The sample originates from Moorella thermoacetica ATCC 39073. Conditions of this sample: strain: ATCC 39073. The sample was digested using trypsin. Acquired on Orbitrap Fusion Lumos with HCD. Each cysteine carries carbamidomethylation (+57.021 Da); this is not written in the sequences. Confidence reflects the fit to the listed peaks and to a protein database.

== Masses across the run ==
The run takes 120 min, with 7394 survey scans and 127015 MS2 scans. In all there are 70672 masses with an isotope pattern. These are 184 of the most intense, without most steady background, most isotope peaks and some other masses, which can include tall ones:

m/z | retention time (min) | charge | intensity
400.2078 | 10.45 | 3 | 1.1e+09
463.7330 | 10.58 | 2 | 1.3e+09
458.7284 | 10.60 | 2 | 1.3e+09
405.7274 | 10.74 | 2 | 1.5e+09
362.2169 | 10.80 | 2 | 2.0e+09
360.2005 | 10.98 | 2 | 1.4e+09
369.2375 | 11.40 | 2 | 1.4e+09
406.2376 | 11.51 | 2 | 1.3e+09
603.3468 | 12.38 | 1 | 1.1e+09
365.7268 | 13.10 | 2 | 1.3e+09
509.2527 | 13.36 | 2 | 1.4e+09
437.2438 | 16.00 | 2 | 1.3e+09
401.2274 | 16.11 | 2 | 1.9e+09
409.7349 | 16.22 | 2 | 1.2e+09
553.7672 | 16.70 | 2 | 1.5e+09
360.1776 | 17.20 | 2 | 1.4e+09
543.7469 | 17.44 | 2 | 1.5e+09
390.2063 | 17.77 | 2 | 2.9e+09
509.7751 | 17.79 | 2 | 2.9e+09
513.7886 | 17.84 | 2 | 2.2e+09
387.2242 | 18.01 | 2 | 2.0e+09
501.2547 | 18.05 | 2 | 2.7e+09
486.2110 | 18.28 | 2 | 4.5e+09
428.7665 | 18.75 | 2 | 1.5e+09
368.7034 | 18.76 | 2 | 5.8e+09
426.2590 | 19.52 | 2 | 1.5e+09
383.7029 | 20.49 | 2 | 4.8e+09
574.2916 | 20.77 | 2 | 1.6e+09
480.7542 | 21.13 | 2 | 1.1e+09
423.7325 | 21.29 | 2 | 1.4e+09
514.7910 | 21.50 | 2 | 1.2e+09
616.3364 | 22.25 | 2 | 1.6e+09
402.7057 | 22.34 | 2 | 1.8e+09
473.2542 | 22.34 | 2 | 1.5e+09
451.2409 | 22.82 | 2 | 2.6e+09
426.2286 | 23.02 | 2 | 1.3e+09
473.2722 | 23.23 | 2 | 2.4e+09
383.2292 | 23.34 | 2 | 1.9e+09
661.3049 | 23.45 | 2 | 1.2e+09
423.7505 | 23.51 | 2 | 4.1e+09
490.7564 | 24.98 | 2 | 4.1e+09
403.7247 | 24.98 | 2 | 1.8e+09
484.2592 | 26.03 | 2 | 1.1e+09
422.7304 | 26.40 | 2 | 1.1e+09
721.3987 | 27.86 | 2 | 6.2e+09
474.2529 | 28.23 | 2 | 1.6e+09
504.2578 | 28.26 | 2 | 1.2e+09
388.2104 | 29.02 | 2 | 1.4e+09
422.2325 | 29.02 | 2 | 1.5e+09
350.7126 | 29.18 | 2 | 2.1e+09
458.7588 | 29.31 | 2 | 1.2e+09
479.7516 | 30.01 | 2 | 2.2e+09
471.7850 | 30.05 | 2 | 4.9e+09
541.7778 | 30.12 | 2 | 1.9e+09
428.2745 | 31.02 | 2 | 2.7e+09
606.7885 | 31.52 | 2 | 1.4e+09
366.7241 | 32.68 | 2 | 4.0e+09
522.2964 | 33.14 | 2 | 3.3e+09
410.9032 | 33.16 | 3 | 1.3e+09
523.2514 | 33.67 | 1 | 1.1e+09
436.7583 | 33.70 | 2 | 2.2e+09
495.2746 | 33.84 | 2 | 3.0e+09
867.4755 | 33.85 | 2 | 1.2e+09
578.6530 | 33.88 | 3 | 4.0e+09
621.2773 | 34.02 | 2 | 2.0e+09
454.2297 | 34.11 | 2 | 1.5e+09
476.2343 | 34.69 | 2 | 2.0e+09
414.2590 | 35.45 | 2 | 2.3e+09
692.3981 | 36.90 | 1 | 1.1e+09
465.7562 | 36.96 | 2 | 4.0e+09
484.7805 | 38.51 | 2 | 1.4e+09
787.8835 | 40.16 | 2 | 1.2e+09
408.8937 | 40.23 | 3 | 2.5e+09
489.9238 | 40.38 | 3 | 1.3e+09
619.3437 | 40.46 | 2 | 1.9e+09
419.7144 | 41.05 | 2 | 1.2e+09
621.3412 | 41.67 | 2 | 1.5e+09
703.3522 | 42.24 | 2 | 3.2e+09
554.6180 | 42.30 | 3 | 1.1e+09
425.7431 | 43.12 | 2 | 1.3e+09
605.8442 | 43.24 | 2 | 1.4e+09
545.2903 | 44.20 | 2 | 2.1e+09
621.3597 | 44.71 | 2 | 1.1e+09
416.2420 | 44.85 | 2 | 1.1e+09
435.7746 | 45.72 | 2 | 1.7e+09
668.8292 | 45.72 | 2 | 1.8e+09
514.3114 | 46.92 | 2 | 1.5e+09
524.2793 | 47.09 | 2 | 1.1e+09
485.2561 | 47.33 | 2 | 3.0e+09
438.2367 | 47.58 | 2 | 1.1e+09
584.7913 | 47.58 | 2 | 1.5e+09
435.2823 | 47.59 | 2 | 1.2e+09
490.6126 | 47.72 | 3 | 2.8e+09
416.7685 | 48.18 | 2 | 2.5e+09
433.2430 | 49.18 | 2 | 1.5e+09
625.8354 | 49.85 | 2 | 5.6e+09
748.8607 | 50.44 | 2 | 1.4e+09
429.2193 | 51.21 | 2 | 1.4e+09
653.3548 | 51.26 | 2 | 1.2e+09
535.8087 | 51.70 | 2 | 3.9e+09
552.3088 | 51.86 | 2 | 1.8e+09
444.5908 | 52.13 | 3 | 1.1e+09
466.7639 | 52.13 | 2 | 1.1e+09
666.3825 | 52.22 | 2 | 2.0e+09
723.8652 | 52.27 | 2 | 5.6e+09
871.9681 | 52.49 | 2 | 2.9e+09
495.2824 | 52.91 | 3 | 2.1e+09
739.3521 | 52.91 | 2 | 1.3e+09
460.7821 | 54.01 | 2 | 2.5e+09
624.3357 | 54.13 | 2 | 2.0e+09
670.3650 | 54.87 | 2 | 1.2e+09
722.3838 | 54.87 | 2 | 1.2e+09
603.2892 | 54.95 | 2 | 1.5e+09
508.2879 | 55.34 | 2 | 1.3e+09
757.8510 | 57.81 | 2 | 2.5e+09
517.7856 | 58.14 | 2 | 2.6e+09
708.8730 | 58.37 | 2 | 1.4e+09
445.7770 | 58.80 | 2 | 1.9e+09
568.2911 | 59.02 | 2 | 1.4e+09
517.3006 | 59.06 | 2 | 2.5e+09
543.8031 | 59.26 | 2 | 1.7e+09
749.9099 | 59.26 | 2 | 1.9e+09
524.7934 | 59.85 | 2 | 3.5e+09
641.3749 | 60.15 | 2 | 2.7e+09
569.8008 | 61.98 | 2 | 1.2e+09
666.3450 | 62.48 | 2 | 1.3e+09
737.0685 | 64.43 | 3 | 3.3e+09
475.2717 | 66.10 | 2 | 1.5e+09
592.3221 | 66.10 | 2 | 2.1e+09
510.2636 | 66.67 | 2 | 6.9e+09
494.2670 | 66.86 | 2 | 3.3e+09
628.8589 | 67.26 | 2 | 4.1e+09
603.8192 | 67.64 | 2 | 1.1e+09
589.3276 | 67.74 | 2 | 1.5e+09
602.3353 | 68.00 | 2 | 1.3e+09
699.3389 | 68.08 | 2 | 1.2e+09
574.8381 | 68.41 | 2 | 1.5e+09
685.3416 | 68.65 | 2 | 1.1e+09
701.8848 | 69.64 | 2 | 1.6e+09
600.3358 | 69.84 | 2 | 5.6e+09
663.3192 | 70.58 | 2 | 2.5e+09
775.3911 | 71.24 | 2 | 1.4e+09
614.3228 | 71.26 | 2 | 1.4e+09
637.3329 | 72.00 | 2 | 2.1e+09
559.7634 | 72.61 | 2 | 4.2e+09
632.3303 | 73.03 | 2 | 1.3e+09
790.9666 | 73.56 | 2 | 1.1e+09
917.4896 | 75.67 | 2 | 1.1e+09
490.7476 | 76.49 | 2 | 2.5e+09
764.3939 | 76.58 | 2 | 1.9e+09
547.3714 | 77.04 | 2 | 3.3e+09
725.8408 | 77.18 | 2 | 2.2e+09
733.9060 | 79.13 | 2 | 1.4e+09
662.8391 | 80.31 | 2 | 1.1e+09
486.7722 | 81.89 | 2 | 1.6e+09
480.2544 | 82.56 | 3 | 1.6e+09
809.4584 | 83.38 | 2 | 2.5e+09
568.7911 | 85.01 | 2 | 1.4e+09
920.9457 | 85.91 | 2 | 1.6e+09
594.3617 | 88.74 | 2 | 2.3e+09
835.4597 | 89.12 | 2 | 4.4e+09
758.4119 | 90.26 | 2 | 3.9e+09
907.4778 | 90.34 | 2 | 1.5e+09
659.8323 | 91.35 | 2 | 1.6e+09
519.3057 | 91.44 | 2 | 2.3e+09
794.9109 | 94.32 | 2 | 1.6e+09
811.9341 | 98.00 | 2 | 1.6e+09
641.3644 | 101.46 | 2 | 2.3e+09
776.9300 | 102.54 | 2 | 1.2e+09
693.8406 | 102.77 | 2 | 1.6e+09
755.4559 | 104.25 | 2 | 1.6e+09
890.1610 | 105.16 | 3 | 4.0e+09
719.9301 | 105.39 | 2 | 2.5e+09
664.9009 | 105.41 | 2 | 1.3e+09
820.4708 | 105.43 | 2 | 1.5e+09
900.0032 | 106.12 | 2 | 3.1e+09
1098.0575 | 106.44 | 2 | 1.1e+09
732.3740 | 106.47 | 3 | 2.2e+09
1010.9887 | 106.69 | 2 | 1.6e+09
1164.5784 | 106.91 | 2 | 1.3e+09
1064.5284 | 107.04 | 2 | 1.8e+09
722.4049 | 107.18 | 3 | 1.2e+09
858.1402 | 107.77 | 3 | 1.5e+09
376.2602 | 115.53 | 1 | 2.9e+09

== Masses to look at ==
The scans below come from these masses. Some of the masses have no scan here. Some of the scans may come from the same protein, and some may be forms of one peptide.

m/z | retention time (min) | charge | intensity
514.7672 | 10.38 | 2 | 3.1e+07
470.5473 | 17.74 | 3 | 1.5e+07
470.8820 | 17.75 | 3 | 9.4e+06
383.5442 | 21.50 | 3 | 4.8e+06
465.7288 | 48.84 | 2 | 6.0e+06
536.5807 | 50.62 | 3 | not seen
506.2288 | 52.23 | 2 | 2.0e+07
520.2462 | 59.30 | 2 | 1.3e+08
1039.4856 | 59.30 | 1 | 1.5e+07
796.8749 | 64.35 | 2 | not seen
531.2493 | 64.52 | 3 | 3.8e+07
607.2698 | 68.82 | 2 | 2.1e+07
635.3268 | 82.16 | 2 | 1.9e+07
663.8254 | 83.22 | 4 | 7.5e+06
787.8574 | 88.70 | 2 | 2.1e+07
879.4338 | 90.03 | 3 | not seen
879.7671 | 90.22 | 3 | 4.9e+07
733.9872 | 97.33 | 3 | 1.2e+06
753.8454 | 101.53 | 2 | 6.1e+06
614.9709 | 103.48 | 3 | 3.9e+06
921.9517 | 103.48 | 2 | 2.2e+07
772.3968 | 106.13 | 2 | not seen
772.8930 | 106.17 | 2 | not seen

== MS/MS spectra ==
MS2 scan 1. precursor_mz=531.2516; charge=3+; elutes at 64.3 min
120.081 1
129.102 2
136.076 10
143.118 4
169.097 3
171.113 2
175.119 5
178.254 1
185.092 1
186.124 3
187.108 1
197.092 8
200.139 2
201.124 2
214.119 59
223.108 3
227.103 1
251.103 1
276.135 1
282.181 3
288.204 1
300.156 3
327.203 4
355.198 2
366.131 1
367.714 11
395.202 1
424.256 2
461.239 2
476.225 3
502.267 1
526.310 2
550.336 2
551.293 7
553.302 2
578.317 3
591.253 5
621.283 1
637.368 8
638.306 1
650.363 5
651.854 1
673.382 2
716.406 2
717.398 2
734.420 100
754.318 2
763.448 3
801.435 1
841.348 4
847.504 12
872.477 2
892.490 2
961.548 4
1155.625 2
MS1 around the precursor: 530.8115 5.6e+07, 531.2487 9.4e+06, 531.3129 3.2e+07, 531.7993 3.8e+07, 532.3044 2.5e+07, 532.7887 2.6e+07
Matched peaks: 175.119 is y1 +R | 476.225 is y3 +WD | 591.253 is y4 +D | 754.318 is y5 +Y | 841.348 is y6 +S | 638.306 is b6 | 621.283 is b6-NH3 | 136.076 is imm(Y)
Putative peptide: QLHAMGISYDWDR [90%]
Probably co-isolated: YSDVPEKFPSVAQFHTLR (4+, m/z 531.03): 251.103 is b2 | 288.204 is y2 | 366.131 is b3 | 526.310 is y4 | 673.382 is y5 | 801.435 is y6 | 872.477 is y7 | 1155.625 is y10

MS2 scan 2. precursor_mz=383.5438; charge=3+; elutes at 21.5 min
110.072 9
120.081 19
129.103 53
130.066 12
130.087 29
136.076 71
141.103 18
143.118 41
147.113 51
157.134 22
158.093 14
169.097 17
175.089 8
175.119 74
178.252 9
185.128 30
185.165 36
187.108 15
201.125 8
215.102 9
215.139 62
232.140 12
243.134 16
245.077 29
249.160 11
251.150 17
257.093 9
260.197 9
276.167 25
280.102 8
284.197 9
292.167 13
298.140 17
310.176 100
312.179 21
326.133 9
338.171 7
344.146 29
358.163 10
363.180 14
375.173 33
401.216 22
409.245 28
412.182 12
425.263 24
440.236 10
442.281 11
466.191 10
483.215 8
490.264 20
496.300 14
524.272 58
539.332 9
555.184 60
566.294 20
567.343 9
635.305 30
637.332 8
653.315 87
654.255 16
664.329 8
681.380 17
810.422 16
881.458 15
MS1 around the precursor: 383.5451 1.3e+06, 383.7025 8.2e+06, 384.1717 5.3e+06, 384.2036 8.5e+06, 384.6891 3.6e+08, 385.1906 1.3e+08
Matched peaks: 175.119 is y1 +R | 312.179 is y2 +H | 425.263 is y3 +I | 496.300 is y4 +A | 567.343 is y5 +A | 681.380 is y6 +N | 810.422 is y7 +E | 881.458 is y8 +A | 158.093 is y1-NH3 | 143.118 is a2 | 298.140 is internal PAE | 412.182 is internal PAEN | 110.072 is imm(H)
Putative peptide: GLPAENAAIHR [99%]

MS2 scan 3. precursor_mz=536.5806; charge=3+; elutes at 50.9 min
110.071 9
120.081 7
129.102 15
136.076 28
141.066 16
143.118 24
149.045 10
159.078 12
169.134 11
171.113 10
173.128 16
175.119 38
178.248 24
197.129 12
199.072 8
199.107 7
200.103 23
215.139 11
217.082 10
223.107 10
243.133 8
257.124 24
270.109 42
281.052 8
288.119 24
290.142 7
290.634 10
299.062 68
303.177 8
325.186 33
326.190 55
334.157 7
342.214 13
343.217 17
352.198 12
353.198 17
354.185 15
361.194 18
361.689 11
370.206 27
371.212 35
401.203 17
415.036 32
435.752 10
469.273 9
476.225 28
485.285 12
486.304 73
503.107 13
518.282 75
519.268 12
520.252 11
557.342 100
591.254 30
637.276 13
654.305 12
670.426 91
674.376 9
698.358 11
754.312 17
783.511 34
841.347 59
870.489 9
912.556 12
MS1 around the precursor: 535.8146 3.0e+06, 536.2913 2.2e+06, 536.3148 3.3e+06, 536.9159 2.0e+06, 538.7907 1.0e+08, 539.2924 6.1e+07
Against scan 1, this peptide measures about 15.99 Da heavier. The peaks in common include that scan's y1, y3, y4, y5 and y6. Moved by the same mass: scan 1's b6 to 654.305.
Matched peaks: 175.119 is y1 +R | 290.142 is y2 +D | 476.225 is y3 +W | 591.254 is y4 +D | 754.312 is y5 +Y | 841.347 is y6 +S | 654.305 is b6 | 361.194 is b3-H2O | 290.634 is b5-NH3++ | 637.276 is b6-NH3 | 110.071 is imm(H) | 136.076 is imm(Y)
Putative peptide: QLHAM[Oxidation]GISYDWDR [99%]
Probably co-isolated: ASELLAPTLR (2+, m/z 535.81): 159.078 is b2 | 288.119 is b3 | 401.203 is b4 | 486.304 is y4 | 557.342 is y5 | 670.426 is y6 | 783.511 is y7 | 912.556 is y8

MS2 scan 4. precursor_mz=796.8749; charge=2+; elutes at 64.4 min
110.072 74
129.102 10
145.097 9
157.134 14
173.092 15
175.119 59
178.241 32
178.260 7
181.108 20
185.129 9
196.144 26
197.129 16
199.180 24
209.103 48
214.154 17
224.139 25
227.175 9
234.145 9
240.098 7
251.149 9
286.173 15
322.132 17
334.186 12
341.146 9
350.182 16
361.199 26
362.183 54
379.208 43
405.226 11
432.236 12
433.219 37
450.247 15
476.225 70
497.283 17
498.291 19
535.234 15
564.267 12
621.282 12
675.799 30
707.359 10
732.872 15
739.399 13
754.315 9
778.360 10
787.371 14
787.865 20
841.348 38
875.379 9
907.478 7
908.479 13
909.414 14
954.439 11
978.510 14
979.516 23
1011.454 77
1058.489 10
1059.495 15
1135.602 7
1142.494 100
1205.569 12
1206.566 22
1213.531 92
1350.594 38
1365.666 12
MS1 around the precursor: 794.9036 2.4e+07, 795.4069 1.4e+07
Matched peaks: 175.119 is y1 +R | 476.225 is y3 +WD | 754.315 is y5 +YD | 841.348 is y6 +S | 954.439 is y7 +I | 1011.454 is y8 +G | 1142.494 is y9 +M | 1213.531 is y10 +A | 1350.594 is y11 +H | 675.799 is y11++ | 379.208 is b3 +QLH | 450.247 is b4 +A | 224.139 is b2-H2O | 361.199 is b3-H2O | 362.183 is b3-NH3 | 432.236 is b4-H2O | 433.219 is b4-NH3 | 621.282 is b6-NH3 | 214.154 is a2 | 787.371 is precursor-H2O++ | 787.865 is precursor-NH3++ | 181.108 is internal HA-CO | 209.103 is internal HA | 251.149 is internal LH | 110.072 is imm(H)
Putative peptide: QLHAMGISYDWDR selected as M+1 [99%]

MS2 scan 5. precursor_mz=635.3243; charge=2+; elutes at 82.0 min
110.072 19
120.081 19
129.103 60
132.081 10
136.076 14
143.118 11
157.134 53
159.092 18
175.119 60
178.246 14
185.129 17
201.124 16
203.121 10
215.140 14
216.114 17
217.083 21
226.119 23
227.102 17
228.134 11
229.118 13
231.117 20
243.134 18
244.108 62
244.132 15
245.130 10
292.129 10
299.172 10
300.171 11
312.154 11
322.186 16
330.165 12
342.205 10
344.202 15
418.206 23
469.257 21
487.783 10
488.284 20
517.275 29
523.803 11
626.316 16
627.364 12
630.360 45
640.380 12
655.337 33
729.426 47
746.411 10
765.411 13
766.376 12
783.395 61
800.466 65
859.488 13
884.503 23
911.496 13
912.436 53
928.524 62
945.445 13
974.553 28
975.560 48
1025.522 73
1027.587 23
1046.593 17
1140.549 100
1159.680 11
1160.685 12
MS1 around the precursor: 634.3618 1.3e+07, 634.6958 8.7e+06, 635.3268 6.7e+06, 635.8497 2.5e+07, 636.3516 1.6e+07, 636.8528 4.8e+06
Matched peaks: 175.119 is y1 +R | 322.186 is y2 +F | 469.257 is y3 +F | 655.337 is y4 +W | 783.395 is y5 +Q | 912.436 is y6 +E | 1025.522 is y7 +L | 1140.549 is y8 +D | 244.132 is b2 +KD | 766.376 is y5-NH3 | 226.119 is b2-H2O | 227.102 is b2-NH3 | 626.316 is precursor-NH3++ | 120.081 is imm(F) | 159.092 is imm(W)
Putative peptide: KDLEQWFFR selected as M+1 [99%]

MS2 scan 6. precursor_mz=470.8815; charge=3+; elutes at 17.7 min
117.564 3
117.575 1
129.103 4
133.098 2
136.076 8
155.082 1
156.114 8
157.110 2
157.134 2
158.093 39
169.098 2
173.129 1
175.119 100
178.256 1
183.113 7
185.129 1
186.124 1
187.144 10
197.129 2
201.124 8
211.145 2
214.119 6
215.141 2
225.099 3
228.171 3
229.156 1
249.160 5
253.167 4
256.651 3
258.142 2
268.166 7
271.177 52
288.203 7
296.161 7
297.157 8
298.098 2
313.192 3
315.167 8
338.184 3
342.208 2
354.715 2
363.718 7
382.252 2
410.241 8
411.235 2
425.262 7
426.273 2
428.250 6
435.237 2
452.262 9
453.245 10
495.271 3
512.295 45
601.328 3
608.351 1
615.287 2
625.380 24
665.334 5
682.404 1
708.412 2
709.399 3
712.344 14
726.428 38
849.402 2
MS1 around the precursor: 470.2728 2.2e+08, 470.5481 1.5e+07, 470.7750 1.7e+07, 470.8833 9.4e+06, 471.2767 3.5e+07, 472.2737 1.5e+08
Matched peaks: 175.119 is y1 +R | 338.184 is y2 +Y | 615.287 is y4 +NY | 712.344 is y5 +P | 849.402 is y6 +H | 157.110 is y1-H2O | 158.093 is y1-NH3 | 201.124 is a2 | 136.076 is imm(Y)
Putative peptide: EVATCHPNYYR selected as M+1 [95%]

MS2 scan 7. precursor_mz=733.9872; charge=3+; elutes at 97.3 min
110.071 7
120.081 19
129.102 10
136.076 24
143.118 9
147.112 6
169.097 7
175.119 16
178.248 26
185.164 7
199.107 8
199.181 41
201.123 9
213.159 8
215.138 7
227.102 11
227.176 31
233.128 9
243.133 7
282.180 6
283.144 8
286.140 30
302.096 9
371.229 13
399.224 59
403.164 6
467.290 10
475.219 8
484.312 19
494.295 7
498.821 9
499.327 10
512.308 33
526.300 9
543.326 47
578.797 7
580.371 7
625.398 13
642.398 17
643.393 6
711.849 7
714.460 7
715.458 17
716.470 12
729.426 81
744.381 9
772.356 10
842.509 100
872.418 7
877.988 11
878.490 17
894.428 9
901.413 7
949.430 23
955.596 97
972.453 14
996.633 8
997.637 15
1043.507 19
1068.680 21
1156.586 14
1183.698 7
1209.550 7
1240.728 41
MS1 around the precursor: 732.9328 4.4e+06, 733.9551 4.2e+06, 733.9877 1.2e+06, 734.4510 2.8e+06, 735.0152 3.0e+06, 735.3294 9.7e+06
Matched peaks: 949.430 is y9 | 475.219 is y9++ | 1209.550 is y11 +PY | 283.144 is a2 | 110.071 is imm(H) | 120.081 is imm(F) | 136.076 is imm(Y)
Putative peptide: FYCLEMFPYPSGNLHMGH [30%]

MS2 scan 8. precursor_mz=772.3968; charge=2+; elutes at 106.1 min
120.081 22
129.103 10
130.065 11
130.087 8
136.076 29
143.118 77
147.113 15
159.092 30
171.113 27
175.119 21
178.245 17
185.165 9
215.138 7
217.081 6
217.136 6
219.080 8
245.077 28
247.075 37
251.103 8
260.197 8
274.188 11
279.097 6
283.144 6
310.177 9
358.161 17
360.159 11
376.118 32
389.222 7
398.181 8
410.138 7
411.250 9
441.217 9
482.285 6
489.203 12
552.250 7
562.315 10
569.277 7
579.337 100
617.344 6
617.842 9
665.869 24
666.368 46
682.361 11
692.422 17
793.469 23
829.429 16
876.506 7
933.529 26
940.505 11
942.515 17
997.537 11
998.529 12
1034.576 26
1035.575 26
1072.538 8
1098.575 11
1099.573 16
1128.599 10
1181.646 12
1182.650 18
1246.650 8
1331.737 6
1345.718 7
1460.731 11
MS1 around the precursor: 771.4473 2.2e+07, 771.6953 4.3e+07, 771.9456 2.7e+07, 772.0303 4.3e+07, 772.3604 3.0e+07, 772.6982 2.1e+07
Matched peaks: 147.113 is y1 +K | 310.177 is y2 +Y | 441.217 is y3 +M | 569.277 is y4 +Q | 682.361 is y5 +L | 829.429 is y6 +F | 942.515 is y7 +L | 1128.599 is y8 +W | 129.103 is y1-H2O | 130.087 is y1-NH3 | 552.250 is y4-NH3 | 398.181 is b3-H2O | 120.081 is imm(F) | 136.076 is imm(Y) | 159.092 is imm(W)
Putative peptide: WTQWLFLQMYK [90%]
Probably co-isolated: AVMDELMDYFTGM[Oxidation]TLPAHVR (3+, m/z 771.70): 171.113 is b2 | 175.119 is y1 | 274.188 is y2 | 411.250 is y3 | 482.285 is y4 | 579.337 is y5 | 692.422 is y6 | 793.469 is y7 | 940.505 is y8 | 1098.575 is y10

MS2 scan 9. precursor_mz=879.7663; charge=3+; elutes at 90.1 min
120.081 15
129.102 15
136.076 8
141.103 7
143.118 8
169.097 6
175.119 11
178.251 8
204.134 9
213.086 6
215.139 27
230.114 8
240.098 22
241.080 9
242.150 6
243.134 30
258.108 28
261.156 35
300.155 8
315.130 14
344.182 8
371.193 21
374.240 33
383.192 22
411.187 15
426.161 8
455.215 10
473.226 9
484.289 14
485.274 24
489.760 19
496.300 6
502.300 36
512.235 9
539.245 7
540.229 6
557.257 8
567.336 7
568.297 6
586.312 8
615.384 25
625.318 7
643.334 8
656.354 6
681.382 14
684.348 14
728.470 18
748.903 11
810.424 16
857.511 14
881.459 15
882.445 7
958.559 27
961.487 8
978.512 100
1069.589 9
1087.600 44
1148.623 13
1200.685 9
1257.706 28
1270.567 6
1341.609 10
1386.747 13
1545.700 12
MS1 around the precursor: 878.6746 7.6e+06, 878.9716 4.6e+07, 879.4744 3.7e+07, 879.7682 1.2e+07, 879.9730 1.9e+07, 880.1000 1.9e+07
Matched peaks: 175.119 is y1 +R | 496.300 is y4 +AIH | 567.336 is y5 +A | 681.382 is y6 +N | 810.424 is y7 +E | 881.459 is y8 +A | 978.512 is y9 +P | 489.760 is y9++ | 1148.623 is y11 +GL | 684.348 is b6 | 1270.567 is b11 | 1341.609 is b12 +A | 1545.700 is b14 +FG | 961.487 is y9-NH3 | 656.354 is a6 | 315.130 is internal AEN | 120.081 is imm(F) | 136.076 is imm(Y)
Putative peptide: GYNVLHPMGWDAFGLPAENAAIHR selected as M+1 [99%]

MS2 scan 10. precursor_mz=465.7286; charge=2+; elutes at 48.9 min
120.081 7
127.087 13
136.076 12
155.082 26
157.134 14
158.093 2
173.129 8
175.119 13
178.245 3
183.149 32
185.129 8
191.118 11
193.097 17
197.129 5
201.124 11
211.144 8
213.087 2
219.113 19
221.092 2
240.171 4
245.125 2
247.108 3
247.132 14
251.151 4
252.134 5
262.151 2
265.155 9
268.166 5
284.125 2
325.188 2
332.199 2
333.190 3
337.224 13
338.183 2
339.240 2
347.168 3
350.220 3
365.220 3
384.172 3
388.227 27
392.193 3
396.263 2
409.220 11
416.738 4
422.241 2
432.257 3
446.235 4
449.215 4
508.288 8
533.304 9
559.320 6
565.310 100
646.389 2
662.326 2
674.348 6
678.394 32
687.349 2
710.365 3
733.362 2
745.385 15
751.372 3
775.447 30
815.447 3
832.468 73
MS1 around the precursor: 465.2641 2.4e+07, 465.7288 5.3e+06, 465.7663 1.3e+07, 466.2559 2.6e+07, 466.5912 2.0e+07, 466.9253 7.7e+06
Matched peaks: 175.119 is y1 +R | 262.151 is y2 +S | 409.220 is y3 +F | 508.288 is y4 +V | 158.093 is y1-NH3 | 245.125 is y2-NH3 | 392.193 is y3-NH3 | 120.081 is imm(F)
Putative peptide: M[Oxidation]GAFVFSR [50%]; GYNVLHPM [10%]
The evidence is split between these peptides.

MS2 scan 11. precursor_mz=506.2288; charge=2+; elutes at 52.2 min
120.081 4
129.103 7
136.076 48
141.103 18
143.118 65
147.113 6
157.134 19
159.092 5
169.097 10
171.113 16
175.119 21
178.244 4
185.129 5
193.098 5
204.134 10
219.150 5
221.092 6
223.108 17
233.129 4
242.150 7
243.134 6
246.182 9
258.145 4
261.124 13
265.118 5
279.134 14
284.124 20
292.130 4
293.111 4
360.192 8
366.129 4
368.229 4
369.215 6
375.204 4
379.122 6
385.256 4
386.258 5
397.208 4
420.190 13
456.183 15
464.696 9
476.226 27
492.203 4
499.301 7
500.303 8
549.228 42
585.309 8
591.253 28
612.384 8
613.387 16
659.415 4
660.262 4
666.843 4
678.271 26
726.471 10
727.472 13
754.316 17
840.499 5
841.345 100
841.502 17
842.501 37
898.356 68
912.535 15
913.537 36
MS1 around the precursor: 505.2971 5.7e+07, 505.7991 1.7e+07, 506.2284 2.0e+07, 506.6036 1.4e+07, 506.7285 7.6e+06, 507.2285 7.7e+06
Compared with scan 1, the neutral mass is about 580.29 Da lighter. The peaks in common include scan 1's y1, y3, y4, y5 and y6.
Matched peaks: 175.119 is y1 +R | 476.226 is y3 +WD | 591.253 is y4 +D | 754.316 is y5 +Y | 841.345 is y6 +S | 171.113 is b2 +GI | 258.145 is b3 +S | 143.118 is a2 | 366.129 is internal SYD | 136.076 is imm(Y) | 159.092 is imm(W)
Putative peptide: GISYDWDR [98%]

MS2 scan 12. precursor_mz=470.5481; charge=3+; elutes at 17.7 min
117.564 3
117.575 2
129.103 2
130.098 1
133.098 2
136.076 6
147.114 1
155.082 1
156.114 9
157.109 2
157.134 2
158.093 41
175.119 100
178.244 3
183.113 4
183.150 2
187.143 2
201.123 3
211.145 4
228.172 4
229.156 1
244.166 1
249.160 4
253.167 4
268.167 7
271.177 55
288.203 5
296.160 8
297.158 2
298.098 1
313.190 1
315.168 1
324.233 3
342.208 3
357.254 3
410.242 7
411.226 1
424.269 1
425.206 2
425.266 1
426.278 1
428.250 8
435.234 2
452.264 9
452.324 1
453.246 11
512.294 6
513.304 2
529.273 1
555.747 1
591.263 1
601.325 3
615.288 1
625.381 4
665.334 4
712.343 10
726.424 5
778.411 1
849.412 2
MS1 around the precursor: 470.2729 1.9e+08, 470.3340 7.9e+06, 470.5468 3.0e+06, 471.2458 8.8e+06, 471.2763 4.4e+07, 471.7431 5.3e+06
Matched peaks: 175.119 is y1 +R | 615.288 is y4 +NYY | 712.343 is y5 +P | 849.412 is y6 +H | 425.206 is y6++ | 555.747 is y8++ +TC | 591.263 is y9++ +A | 157.109 is y1-H2O | 158.093 is y1-NH3 | 201.123 is a2 | 298.098 is internal CH | 136.076 is imm(Y)
Putative peptide: EVATCHPNYYR [99%]

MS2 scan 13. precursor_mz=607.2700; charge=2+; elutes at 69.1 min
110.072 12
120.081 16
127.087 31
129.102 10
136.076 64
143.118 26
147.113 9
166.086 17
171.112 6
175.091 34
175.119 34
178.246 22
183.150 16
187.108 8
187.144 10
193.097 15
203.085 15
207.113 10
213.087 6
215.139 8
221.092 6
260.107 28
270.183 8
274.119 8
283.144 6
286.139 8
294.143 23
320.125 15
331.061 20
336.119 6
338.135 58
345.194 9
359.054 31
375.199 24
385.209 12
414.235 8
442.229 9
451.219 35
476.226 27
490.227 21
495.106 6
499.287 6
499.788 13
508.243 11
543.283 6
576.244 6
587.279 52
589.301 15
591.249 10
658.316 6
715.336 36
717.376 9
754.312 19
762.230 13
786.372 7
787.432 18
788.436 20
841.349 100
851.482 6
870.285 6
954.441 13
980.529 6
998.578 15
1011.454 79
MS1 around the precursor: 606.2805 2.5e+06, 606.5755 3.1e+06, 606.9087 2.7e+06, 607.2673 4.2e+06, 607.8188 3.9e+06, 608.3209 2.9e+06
Compared with scan 11, the neutral mass is about 202.08 Da heavier. Recurring here: scan 11's y1, y3, y4, y5 and y6.
Matched peaks: 175.119 is y1 +R | 476.226 is y3 +WD | 591.249 is y4 +D | 754.312 is y5 +Y | 841.349 is y6 +S | 954.441 is y7 +I | 1011.454 is y8 +G | 203.085 is b2 +AM | 260.107 is b3 +G | 175.091 is a2 | 136.076 is imm(Y)
Putative peptide: AMGISYDWDR [99%]

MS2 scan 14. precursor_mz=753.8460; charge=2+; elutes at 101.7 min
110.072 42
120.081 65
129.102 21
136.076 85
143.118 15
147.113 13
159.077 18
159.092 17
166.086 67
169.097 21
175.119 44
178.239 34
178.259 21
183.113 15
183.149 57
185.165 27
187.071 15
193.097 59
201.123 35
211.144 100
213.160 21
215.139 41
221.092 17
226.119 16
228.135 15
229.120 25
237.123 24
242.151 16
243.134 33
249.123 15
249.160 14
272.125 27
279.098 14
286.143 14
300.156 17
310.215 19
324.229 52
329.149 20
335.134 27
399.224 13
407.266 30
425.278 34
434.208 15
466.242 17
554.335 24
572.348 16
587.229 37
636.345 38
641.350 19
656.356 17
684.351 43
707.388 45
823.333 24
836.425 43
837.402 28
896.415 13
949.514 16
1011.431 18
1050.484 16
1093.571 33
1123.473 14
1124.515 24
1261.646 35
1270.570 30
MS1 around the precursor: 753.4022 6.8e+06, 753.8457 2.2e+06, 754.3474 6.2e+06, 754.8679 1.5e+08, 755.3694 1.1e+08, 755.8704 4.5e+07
Matched peaks: 166.086 is y1 +F | 237.123 is y2 +A | 823.333 is y7 | 221.092 is b2 +GY | 335.134 is b3 +N | 434.208 is b4 +V | 684.351 is b6 +LH | 1270.570 is b11 | 193.097 is a2 | 656.356 is a6 | 587.229 is internal PMGWD | 110.072 is imm(H) | 120.081 is imm(F) | 136.076 is imm(Y) | 159.092 is imm(W)
Putative peptide: GYNVLHPMGWDAF [99%]

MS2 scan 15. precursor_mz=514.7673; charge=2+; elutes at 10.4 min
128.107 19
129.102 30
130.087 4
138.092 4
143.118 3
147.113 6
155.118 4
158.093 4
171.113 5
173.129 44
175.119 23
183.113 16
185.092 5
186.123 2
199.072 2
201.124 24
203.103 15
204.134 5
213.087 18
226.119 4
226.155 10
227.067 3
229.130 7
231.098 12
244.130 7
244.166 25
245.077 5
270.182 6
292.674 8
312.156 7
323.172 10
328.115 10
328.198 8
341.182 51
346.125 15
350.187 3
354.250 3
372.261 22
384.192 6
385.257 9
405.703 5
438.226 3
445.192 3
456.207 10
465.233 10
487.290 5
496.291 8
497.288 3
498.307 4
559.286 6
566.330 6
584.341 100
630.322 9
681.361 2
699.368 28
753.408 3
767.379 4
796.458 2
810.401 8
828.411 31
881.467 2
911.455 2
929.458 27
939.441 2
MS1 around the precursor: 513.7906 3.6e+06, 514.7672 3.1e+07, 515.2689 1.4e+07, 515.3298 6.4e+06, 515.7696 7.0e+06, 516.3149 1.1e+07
Matched peaks: 147.113 is y1 +K | 244.166 is y2 +P | 372.261 is y3 +K | 487.290 is y4 +D | 584.341 is y5 +P | 292.674 is y5++ | 699.368 is y6 +D | 350.187 is y6++ | 828.411 is y7 +E | 929.458 is y8 +T | 465.233 is y8++ | 201.124 is b2 +VT | 445.192 is b4 +ED | 129.102 is y1-H2O | 130.087 is y1-NH3 | 226.155 is y2-H2O | 354.250 is y3-H2O | 566.330 is y5-H2O | 681.361 is y6-H2O | 341.182 is y6-H2O++ | 810.401 is y7-H2O | 405.703 is y7-H2O++ | 911.455 is y8-H2O | 183.113 is b2-H2O | 312.156 is b3-H2O | 173.129 is a2 | 185.092 is internal DP-CO | 203.103 is internal TE-CO | 213.087 is internal DP | 227.067 is internal ED-H2O | 231.098 is internal TE | 244.130 is internal DK | 245.077 is internal ED | 328.115 is internal DPD | 346.125 is internal TED | 456.207 is internal DPDK
Putative peptide: VTEDPDKPK [99%]

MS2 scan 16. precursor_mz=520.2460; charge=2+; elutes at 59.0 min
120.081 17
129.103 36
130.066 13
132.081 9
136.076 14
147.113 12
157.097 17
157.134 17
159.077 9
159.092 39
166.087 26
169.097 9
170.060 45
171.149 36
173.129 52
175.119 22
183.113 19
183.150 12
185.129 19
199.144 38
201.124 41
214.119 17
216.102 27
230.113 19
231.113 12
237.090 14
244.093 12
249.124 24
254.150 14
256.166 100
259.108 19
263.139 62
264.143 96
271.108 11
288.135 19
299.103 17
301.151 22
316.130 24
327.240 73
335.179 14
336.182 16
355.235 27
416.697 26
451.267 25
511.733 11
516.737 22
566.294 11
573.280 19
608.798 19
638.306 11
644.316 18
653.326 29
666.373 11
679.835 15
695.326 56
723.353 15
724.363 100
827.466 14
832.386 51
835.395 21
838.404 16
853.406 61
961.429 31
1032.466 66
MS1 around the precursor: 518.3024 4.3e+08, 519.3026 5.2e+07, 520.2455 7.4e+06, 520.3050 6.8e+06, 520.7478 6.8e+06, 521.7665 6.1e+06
Matched peaks: 175.119 is y1 +R | 451.267 is y3 +LY | 566.294 is y4 +D | 653.326 is y5 +S | 724.363 is y6 +A | 853.406 is y7 +E | 316.130 is b2 +WE | 835.395 is y7-H2O | 288.135 is a2 | 511.733 is precursor-NH3++ | 136.076 is imm(Y) | 159.092 is imm(W)
Putative peptide: WEASDLYR [99%]
Probably co-isolated: LSAAAIAEHGWYNR (3+, m/z 520.26): 201.124 is b2 | 638.306 is y4 | 695.326 is y5 | 832.386 is y6 | 961.429 is y7 | 1032.466 is y8

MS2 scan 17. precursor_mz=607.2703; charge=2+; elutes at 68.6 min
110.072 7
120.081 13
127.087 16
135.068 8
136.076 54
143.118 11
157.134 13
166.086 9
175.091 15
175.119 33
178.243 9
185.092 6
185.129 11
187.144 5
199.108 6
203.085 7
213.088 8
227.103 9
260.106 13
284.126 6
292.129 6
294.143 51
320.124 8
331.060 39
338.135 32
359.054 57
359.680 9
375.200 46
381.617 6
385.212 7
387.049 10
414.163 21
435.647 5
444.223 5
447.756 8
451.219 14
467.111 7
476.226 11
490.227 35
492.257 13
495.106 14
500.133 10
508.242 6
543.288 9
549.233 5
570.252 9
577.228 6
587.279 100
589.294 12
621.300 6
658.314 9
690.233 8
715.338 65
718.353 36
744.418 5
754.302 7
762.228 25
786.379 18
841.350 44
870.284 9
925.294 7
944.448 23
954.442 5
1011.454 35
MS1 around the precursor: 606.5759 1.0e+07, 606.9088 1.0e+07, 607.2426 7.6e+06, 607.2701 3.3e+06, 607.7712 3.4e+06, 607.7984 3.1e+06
Same precursor as scan 13. Recurring here: that scan's b2, b3, y1, y3, y6, y7 and y8.
Matched peaks: 175.119 is y1 +R | 476.226 is y3 +WD | 841.350 is y6 +SYD | 954.442 is y7 +I | 1011.454 is y8 +G | 203.085 is b2 +AM | 260.106 is b3 +G | 175.091 is a2 | 136.076 is imm(Y)
Putative peptide: AMGISYDWDR [99%]

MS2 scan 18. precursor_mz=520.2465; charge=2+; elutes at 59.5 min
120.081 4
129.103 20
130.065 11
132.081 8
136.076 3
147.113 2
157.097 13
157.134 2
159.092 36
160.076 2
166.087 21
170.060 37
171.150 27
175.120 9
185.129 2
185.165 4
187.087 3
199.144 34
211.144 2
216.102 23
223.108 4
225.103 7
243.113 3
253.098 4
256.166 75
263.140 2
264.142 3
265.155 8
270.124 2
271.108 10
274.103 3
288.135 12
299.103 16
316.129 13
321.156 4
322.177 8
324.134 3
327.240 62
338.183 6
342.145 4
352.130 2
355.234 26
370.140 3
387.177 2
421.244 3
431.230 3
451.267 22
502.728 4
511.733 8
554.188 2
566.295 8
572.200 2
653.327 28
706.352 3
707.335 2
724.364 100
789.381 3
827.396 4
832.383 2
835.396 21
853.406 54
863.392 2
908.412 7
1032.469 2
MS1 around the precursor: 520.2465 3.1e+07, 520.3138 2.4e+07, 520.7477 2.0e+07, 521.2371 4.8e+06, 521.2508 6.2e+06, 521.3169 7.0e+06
The same precursor as scan 16 and at about the same time. Recurring here: that scan's b2, y1, y3, y4, y5, y6 and y7.
Matched peaks: 175.120 is y1 +R | 338.183 is y2 +Y | 451.267 is y3 +L | 566.295 is y4 +D | 653.327 is y5 +S | 724.364 is y6 +A | 853.406 is y7 +E | 316.129 is b2 +WE | 321.156 is y2-NH3 | 706.352 is y6-H2O | 707.335 is y6-NH3 | 835.396 is y7-H2O | 288.135 is a2 | 511.733 is precursor-NH3++ | 274.103 is internal ASD | 136.076 is imm(Y) | 159.092 is imm(W)
Putative peptide: WEASDLYR [99%]

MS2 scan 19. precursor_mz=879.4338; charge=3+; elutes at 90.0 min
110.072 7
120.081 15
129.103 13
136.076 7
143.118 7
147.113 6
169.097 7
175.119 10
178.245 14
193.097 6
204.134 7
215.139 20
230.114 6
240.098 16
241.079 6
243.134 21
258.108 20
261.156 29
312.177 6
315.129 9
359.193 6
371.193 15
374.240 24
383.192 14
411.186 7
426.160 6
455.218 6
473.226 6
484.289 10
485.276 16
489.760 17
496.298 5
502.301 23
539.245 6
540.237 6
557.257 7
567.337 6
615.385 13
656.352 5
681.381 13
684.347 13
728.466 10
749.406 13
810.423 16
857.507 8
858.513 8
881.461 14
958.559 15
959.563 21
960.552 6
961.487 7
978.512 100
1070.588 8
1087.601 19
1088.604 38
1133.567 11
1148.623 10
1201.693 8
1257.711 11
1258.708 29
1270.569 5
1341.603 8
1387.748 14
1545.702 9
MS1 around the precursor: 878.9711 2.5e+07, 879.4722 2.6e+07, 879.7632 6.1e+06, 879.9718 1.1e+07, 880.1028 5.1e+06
Against scan 2, the neutral mass is about 1487.67 Da heavier. The peaks in common include that scan's y1, y2, y4, y5, y6, y7 and y8.
Matched peaks: 175.119 is y1 +R | 312.177 is y2 +H | 496.298 is y4 +AI | 567.337 is y5 +A | 681.381 is y6 +N | 810.423 is y7 +E | 881.461 is y8 +A | 978.512 is y9 +P | 489.760 is y9++ | 1148.623 is y11 +GL | 684.347 is b6 | 1270.569 is b11 | 1341.603 is b12 +A | 1545.702 is b14 +FG | 961.487 is y9-NH3 | 193.097 is a2 | 656.352 is a6 | 315.129 is internal AEN | 110.072 is imm(H) | 120.081 is imm(F) | 136.076 is imm(Y)
Putative peptide: GYNVLHPMGWDAFGLPAENAAIHR [99%]
Probably co-isolated: LEQEGIETELIQLGGK (2+, m/z 878.97): 147.113 is y1 | 204.134 is y2 | 243.134 is b2 | 261.156 is y3 | 371.193 is b3 | 374.240 is y4 | 502.301 is y5 | 557.257 is b5 | 615.385 is y6 | 728.466 is y7 | 857.507 is y8 | 958.559 is y9 | 1087.601 is y10 | 1257.711 is y12

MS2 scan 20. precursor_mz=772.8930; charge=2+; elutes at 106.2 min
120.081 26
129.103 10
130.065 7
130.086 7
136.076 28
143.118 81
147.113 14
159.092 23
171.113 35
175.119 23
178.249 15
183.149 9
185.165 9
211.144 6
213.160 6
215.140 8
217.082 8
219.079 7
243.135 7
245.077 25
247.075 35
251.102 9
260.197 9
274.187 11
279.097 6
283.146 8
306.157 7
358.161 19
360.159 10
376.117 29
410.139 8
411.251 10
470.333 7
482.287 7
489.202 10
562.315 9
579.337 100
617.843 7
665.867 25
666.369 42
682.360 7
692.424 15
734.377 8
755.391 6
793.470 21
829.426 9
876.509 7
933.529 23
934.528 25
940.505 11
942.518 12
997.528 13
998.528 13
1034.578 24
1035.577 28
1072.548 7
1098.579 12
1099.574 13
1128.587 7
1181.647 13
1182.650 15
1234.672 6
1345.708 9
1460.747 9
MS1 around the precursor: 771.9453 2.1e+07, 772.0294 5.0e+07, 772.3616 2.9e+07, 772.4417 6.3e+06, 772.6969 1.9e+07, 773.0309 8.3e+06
Matched peaks: 147.113 is y1 +K | 682.360 is y5 | 829.426 is y6 +F | 942.518 is y7 +L | 1128.587 is y8 +W | 129.103 is y1-H2O | 130.086 is y1-NH3 | 120.081 is imm(F) | 136.076 is imm(Y) | 159.092 is imm(W)
Putative peptide: WTQWLFLQMYK selected as M+1 [85%]

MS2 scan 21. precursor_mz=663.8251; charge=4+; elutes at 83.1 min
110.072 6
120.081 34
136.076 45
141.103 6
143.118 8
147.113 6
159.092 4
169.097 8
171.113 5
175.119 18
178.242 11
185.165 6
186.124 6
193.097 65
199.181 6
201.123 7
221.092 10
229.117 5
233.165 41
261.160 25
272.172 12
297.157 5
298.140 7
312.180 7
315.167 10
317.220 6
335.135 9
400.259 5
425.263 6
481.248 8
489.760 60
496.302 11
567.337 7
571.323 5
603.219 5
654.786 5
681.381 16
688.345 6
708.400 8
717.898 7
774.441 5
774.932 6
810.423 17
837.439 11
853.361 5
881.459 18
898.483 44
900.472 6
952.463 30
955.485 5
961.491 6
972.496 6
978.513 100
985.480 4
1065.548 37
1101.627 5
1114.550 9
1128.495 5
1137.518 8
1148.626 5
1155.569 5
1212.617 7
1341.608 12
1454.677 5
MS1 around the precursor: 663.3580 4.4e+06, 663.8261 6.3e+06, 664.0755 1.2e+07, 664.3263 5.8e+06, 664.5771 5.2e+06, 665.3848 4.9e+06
Against scan 19, this peptide measures about 15.99 Da heavier. Shared peaks include that scan's y4, y5, y6, y7, y8, y9, y9++ and y11.
Matched peaks: 175.119 is y1 +R | 312.180 is y2 +H | 425.263 is y3 +I | 496.302 is y4 +A | 567.337 is y5 +A | 681.381 is y6 +N | 810.423 is y7 +E | 881.459 is y8 +A | 978.513 is y9 +P | 489.760 is y9++ | 1148.626 is y11 +GL | 221.092 is b2 +GY | 335.135 is b3 +N | 961.491 is y9-NH3 | 481.248 is y9-NH3++ | 193.097 is a2 | 141.103 is internal PA-CO | 143.118 is internal GL-CO | 169.097 is internal PA | 171.113 is internal GL | 298.140 is internal PAE | 110.072 is imm(H) | 120.081 is imm(F) | 136.076 is imm(Y) | 159.092 is imm(W)
Putative peptide: GYNVLHPM[Oxidation]GWDAFGLPAENAAIHR [98%]
Probably co-isolated: LFLDEYEVAVK (2+, m/z 663.35): 147.113 is y1 | 261.160 is b2 | 317.220 is y3 | 837.439 is y7 | 952.463 is y8 | 1065.548 is y9 | 1212.617 is y10

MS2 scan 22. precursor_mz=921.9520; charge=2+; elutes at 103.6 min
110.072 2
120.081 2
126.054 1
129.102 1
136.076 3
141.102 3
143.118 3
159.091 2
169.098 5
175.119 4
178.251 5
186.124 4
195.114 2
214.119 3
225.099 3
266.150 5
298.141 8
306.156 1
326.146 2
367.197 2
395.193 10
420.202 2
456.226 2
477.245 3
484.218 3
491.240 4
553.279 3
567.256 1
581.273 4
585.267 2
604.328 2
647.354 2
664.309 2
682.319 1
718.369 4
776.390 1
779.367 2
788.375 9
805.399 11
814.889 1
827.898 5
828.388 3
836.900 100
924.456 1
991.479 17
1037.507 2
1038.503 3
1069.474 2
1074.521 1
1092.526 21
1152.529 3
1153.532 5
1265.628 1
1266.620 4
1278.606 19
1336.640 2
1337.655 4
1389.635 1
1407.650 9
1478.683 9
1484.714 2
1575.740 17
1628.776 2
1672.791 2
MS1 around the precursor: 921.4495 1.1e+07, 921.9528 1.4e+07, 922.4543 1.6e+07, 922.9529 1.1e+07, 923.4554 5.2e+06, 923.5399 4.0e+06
Matched peaks: 175.119 is y1 +R | 306.156 is y2 +M | 420.202 is y3 +N | 491.240 is y4 +A | 604.328 is y5 +I | 718.369 is y6 +N | 805.399 is y7 +S | 991.479 is y8 +W | 1092.526 is y9 +T | 1278.606 is y10 +W | 1407.650 is y11 +E | 1478.683 is y12 +A | 1575.740 is y13 +P | 788.375 is y13++ | 1672.791 is y14 +P | 836.900 is y14++ | 1038.503 is b9 | 1074.521 is y9-H2O | 1389.635 is y11-H2O | 779.367 is y13-H2O++ | 827.898 is y14-H2O++ | 828.388 is y14-NH3++ | 143.118 is a2 | 141.102 is internal PA-CO | 169.098 is internal PA | 195.114 is internal PP | 266.150 is internal PPA | 298.141 is internal PAE | 395.193 is internal PPAE | 484.218 is internal PAEW | 581.273 is internal PPAEW | 585.267 is internal PAEWT | 682.319 is internal PPAEWT | 159.091 is imm(W)
Putative peptide: GIPPAEWTWSNIANMR [99%]
Probably co-isolated: NVGSFAIDNFEAVGTSGR (2+, m/z 920.95): 214.119 is b2 | 477.245 is y5 | 776.390 is y8 | 1037.507 is y10 | 1152.529 is y11

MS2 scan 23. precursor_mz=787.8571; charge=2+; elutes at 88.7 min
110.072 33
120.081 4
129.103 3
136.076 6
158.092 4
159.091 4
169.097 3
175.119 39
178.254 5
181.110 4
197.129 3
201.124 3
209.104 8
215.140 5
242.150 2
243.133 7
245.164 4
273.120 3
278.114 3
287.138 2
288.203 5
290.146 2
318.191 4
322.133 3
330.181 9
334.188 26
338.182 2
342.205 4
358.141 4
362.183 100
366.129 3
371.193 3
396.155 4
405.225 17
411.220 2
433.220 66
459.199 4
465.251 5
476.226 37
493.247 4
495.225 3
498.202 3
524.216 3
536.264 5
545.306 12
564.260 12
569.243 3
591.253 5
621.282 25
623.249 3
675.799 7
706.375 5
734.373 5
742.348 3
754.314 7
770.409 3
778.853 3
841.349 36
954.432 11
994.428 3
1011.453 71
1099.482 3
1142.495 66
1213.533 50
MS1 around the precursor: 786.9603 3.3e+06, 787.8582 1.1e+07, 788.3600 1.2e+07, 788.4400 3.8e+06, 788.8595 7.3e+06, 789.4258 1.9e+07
Relative to scan 1, this peptide measures about 17.03 Da lighter. Recurring here: scan 1's y1, y3, y4, y5 and y6. Moved by the same mass: scan 1's b6 to 621.282.
Matched peaks: 175.119 is y1 +R | 290.146 is y2 +D | 476.226 is y3 +W | 591.253 is y4 +D | 754.314 is y5 +Y | 841.349 is y6 +S | 954.432 is y7 +I | 1011.453 is y8 +G | 1142.495 is y9 +M | 1213.533 is y10 +A | 675.799 is y11++ +H | 362.183 is b3 +[Gln->pyro-Glu]-QLH | 433.220 is b4 +A | 564.260 is b5 +M | 621.282 is b6 +G | 734.373 is b7 +I | 1099.482 is b10 +SYD | 158.092 is y1-NH3 | 273.120 is y2-NH3 | 459.199 is y3-NH3 | 994.428 is y8-NH3 | 197.129 is a2 | 334.188 is a3 | 405.225 is a4 | 536.264 is a5 | 706.375 is a7 | 778.853 is precursor-H2O++ | 181.110 is internal HA-CO | 201.124 is internal IS | 209.104 is internal HA | 366.129 is internal SYD | 110.072 is imm(H) | 136.076 is imm(Y) | 159.091 is imm(W)
Putative peptide: [Gln->pyro-Glu]-QLHAMGISYDWDR [99%]

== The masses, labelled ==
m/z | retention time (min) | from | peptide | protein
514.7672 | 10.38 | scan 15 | VTEDPDKPK | leuS
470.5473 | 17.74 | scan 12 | EVATCHPNYYR | leuS
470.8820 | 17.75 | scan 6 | EVATCHPNYYR selected as M+1 | leuS
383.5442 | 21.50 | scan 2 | GLPAENAAIHR | leuS
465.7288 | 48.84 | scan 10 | M[Oxidation]GAFVFSR (only a guess) | -
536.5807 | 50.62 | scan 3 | QLHAM[Oxidation]GISYDWDR | leuS
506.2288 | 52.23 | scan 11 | GISYDWDR | leuS
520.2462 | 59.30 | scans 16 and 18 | WEASDLYR | leuS
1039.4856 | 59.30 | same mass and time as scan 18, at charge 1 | WEASDLYR | leuS
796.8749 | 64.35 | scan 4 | QLHAMGISYDWDR selected as M+1 | leuS
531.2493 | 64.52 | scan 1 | QLHAMGISYDWDR | leuS
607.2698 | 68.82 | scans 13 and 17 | AMGISYDWDR | leuS
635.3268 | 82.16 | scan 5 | KDLEQWFFR selected as M+1 | leuS
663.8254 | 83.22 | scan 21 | GYNVLHPM[Oxidation]GWDAFGLPAENAAIHR | leuS
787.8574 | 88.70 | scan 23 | [Gln->pyro-Glu]-QLHAMGISYDWDR | leuS
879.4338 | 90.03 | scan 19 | GYNVLHPMGWDAFGLPAENAAIHR | leuS
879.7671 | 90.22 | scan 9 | GYNVLHPMGWDAFGLPAENAAIHR selected as M+1 | leuS
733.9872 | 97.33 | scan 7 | FYCLEMFPYPSGNLHMGH (only a guess) | leuS, if the peptide is right
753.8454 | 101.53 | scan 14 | GYNVLHPMGWDAF | leuS
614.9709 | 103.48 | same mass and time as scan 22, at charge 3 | GIPPAEWTWSNIANMR | leuS
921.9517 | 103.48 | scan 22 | GIPPAEWTWSNIANMR | leuS
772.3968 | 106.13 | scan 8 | WTQWLFLQMYK | leuS
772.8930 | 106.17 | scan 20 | WTQWLFLQMYK selected as M+1 | leuS

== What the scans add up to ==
- Scans 1, 2, 3, 4, 5, 6, 8, 9, 11, 12, 13, 14, 15, 16, 17, 18, 19, 20, 21, 22 and 23: 12 peptides of Leucine--tRNA ligase (leuS, Q2RKZ1). These scans cover residues 18-34, 70-109, 111-145 and 186-194 of its 829 residues. Scan 7 may belong here too.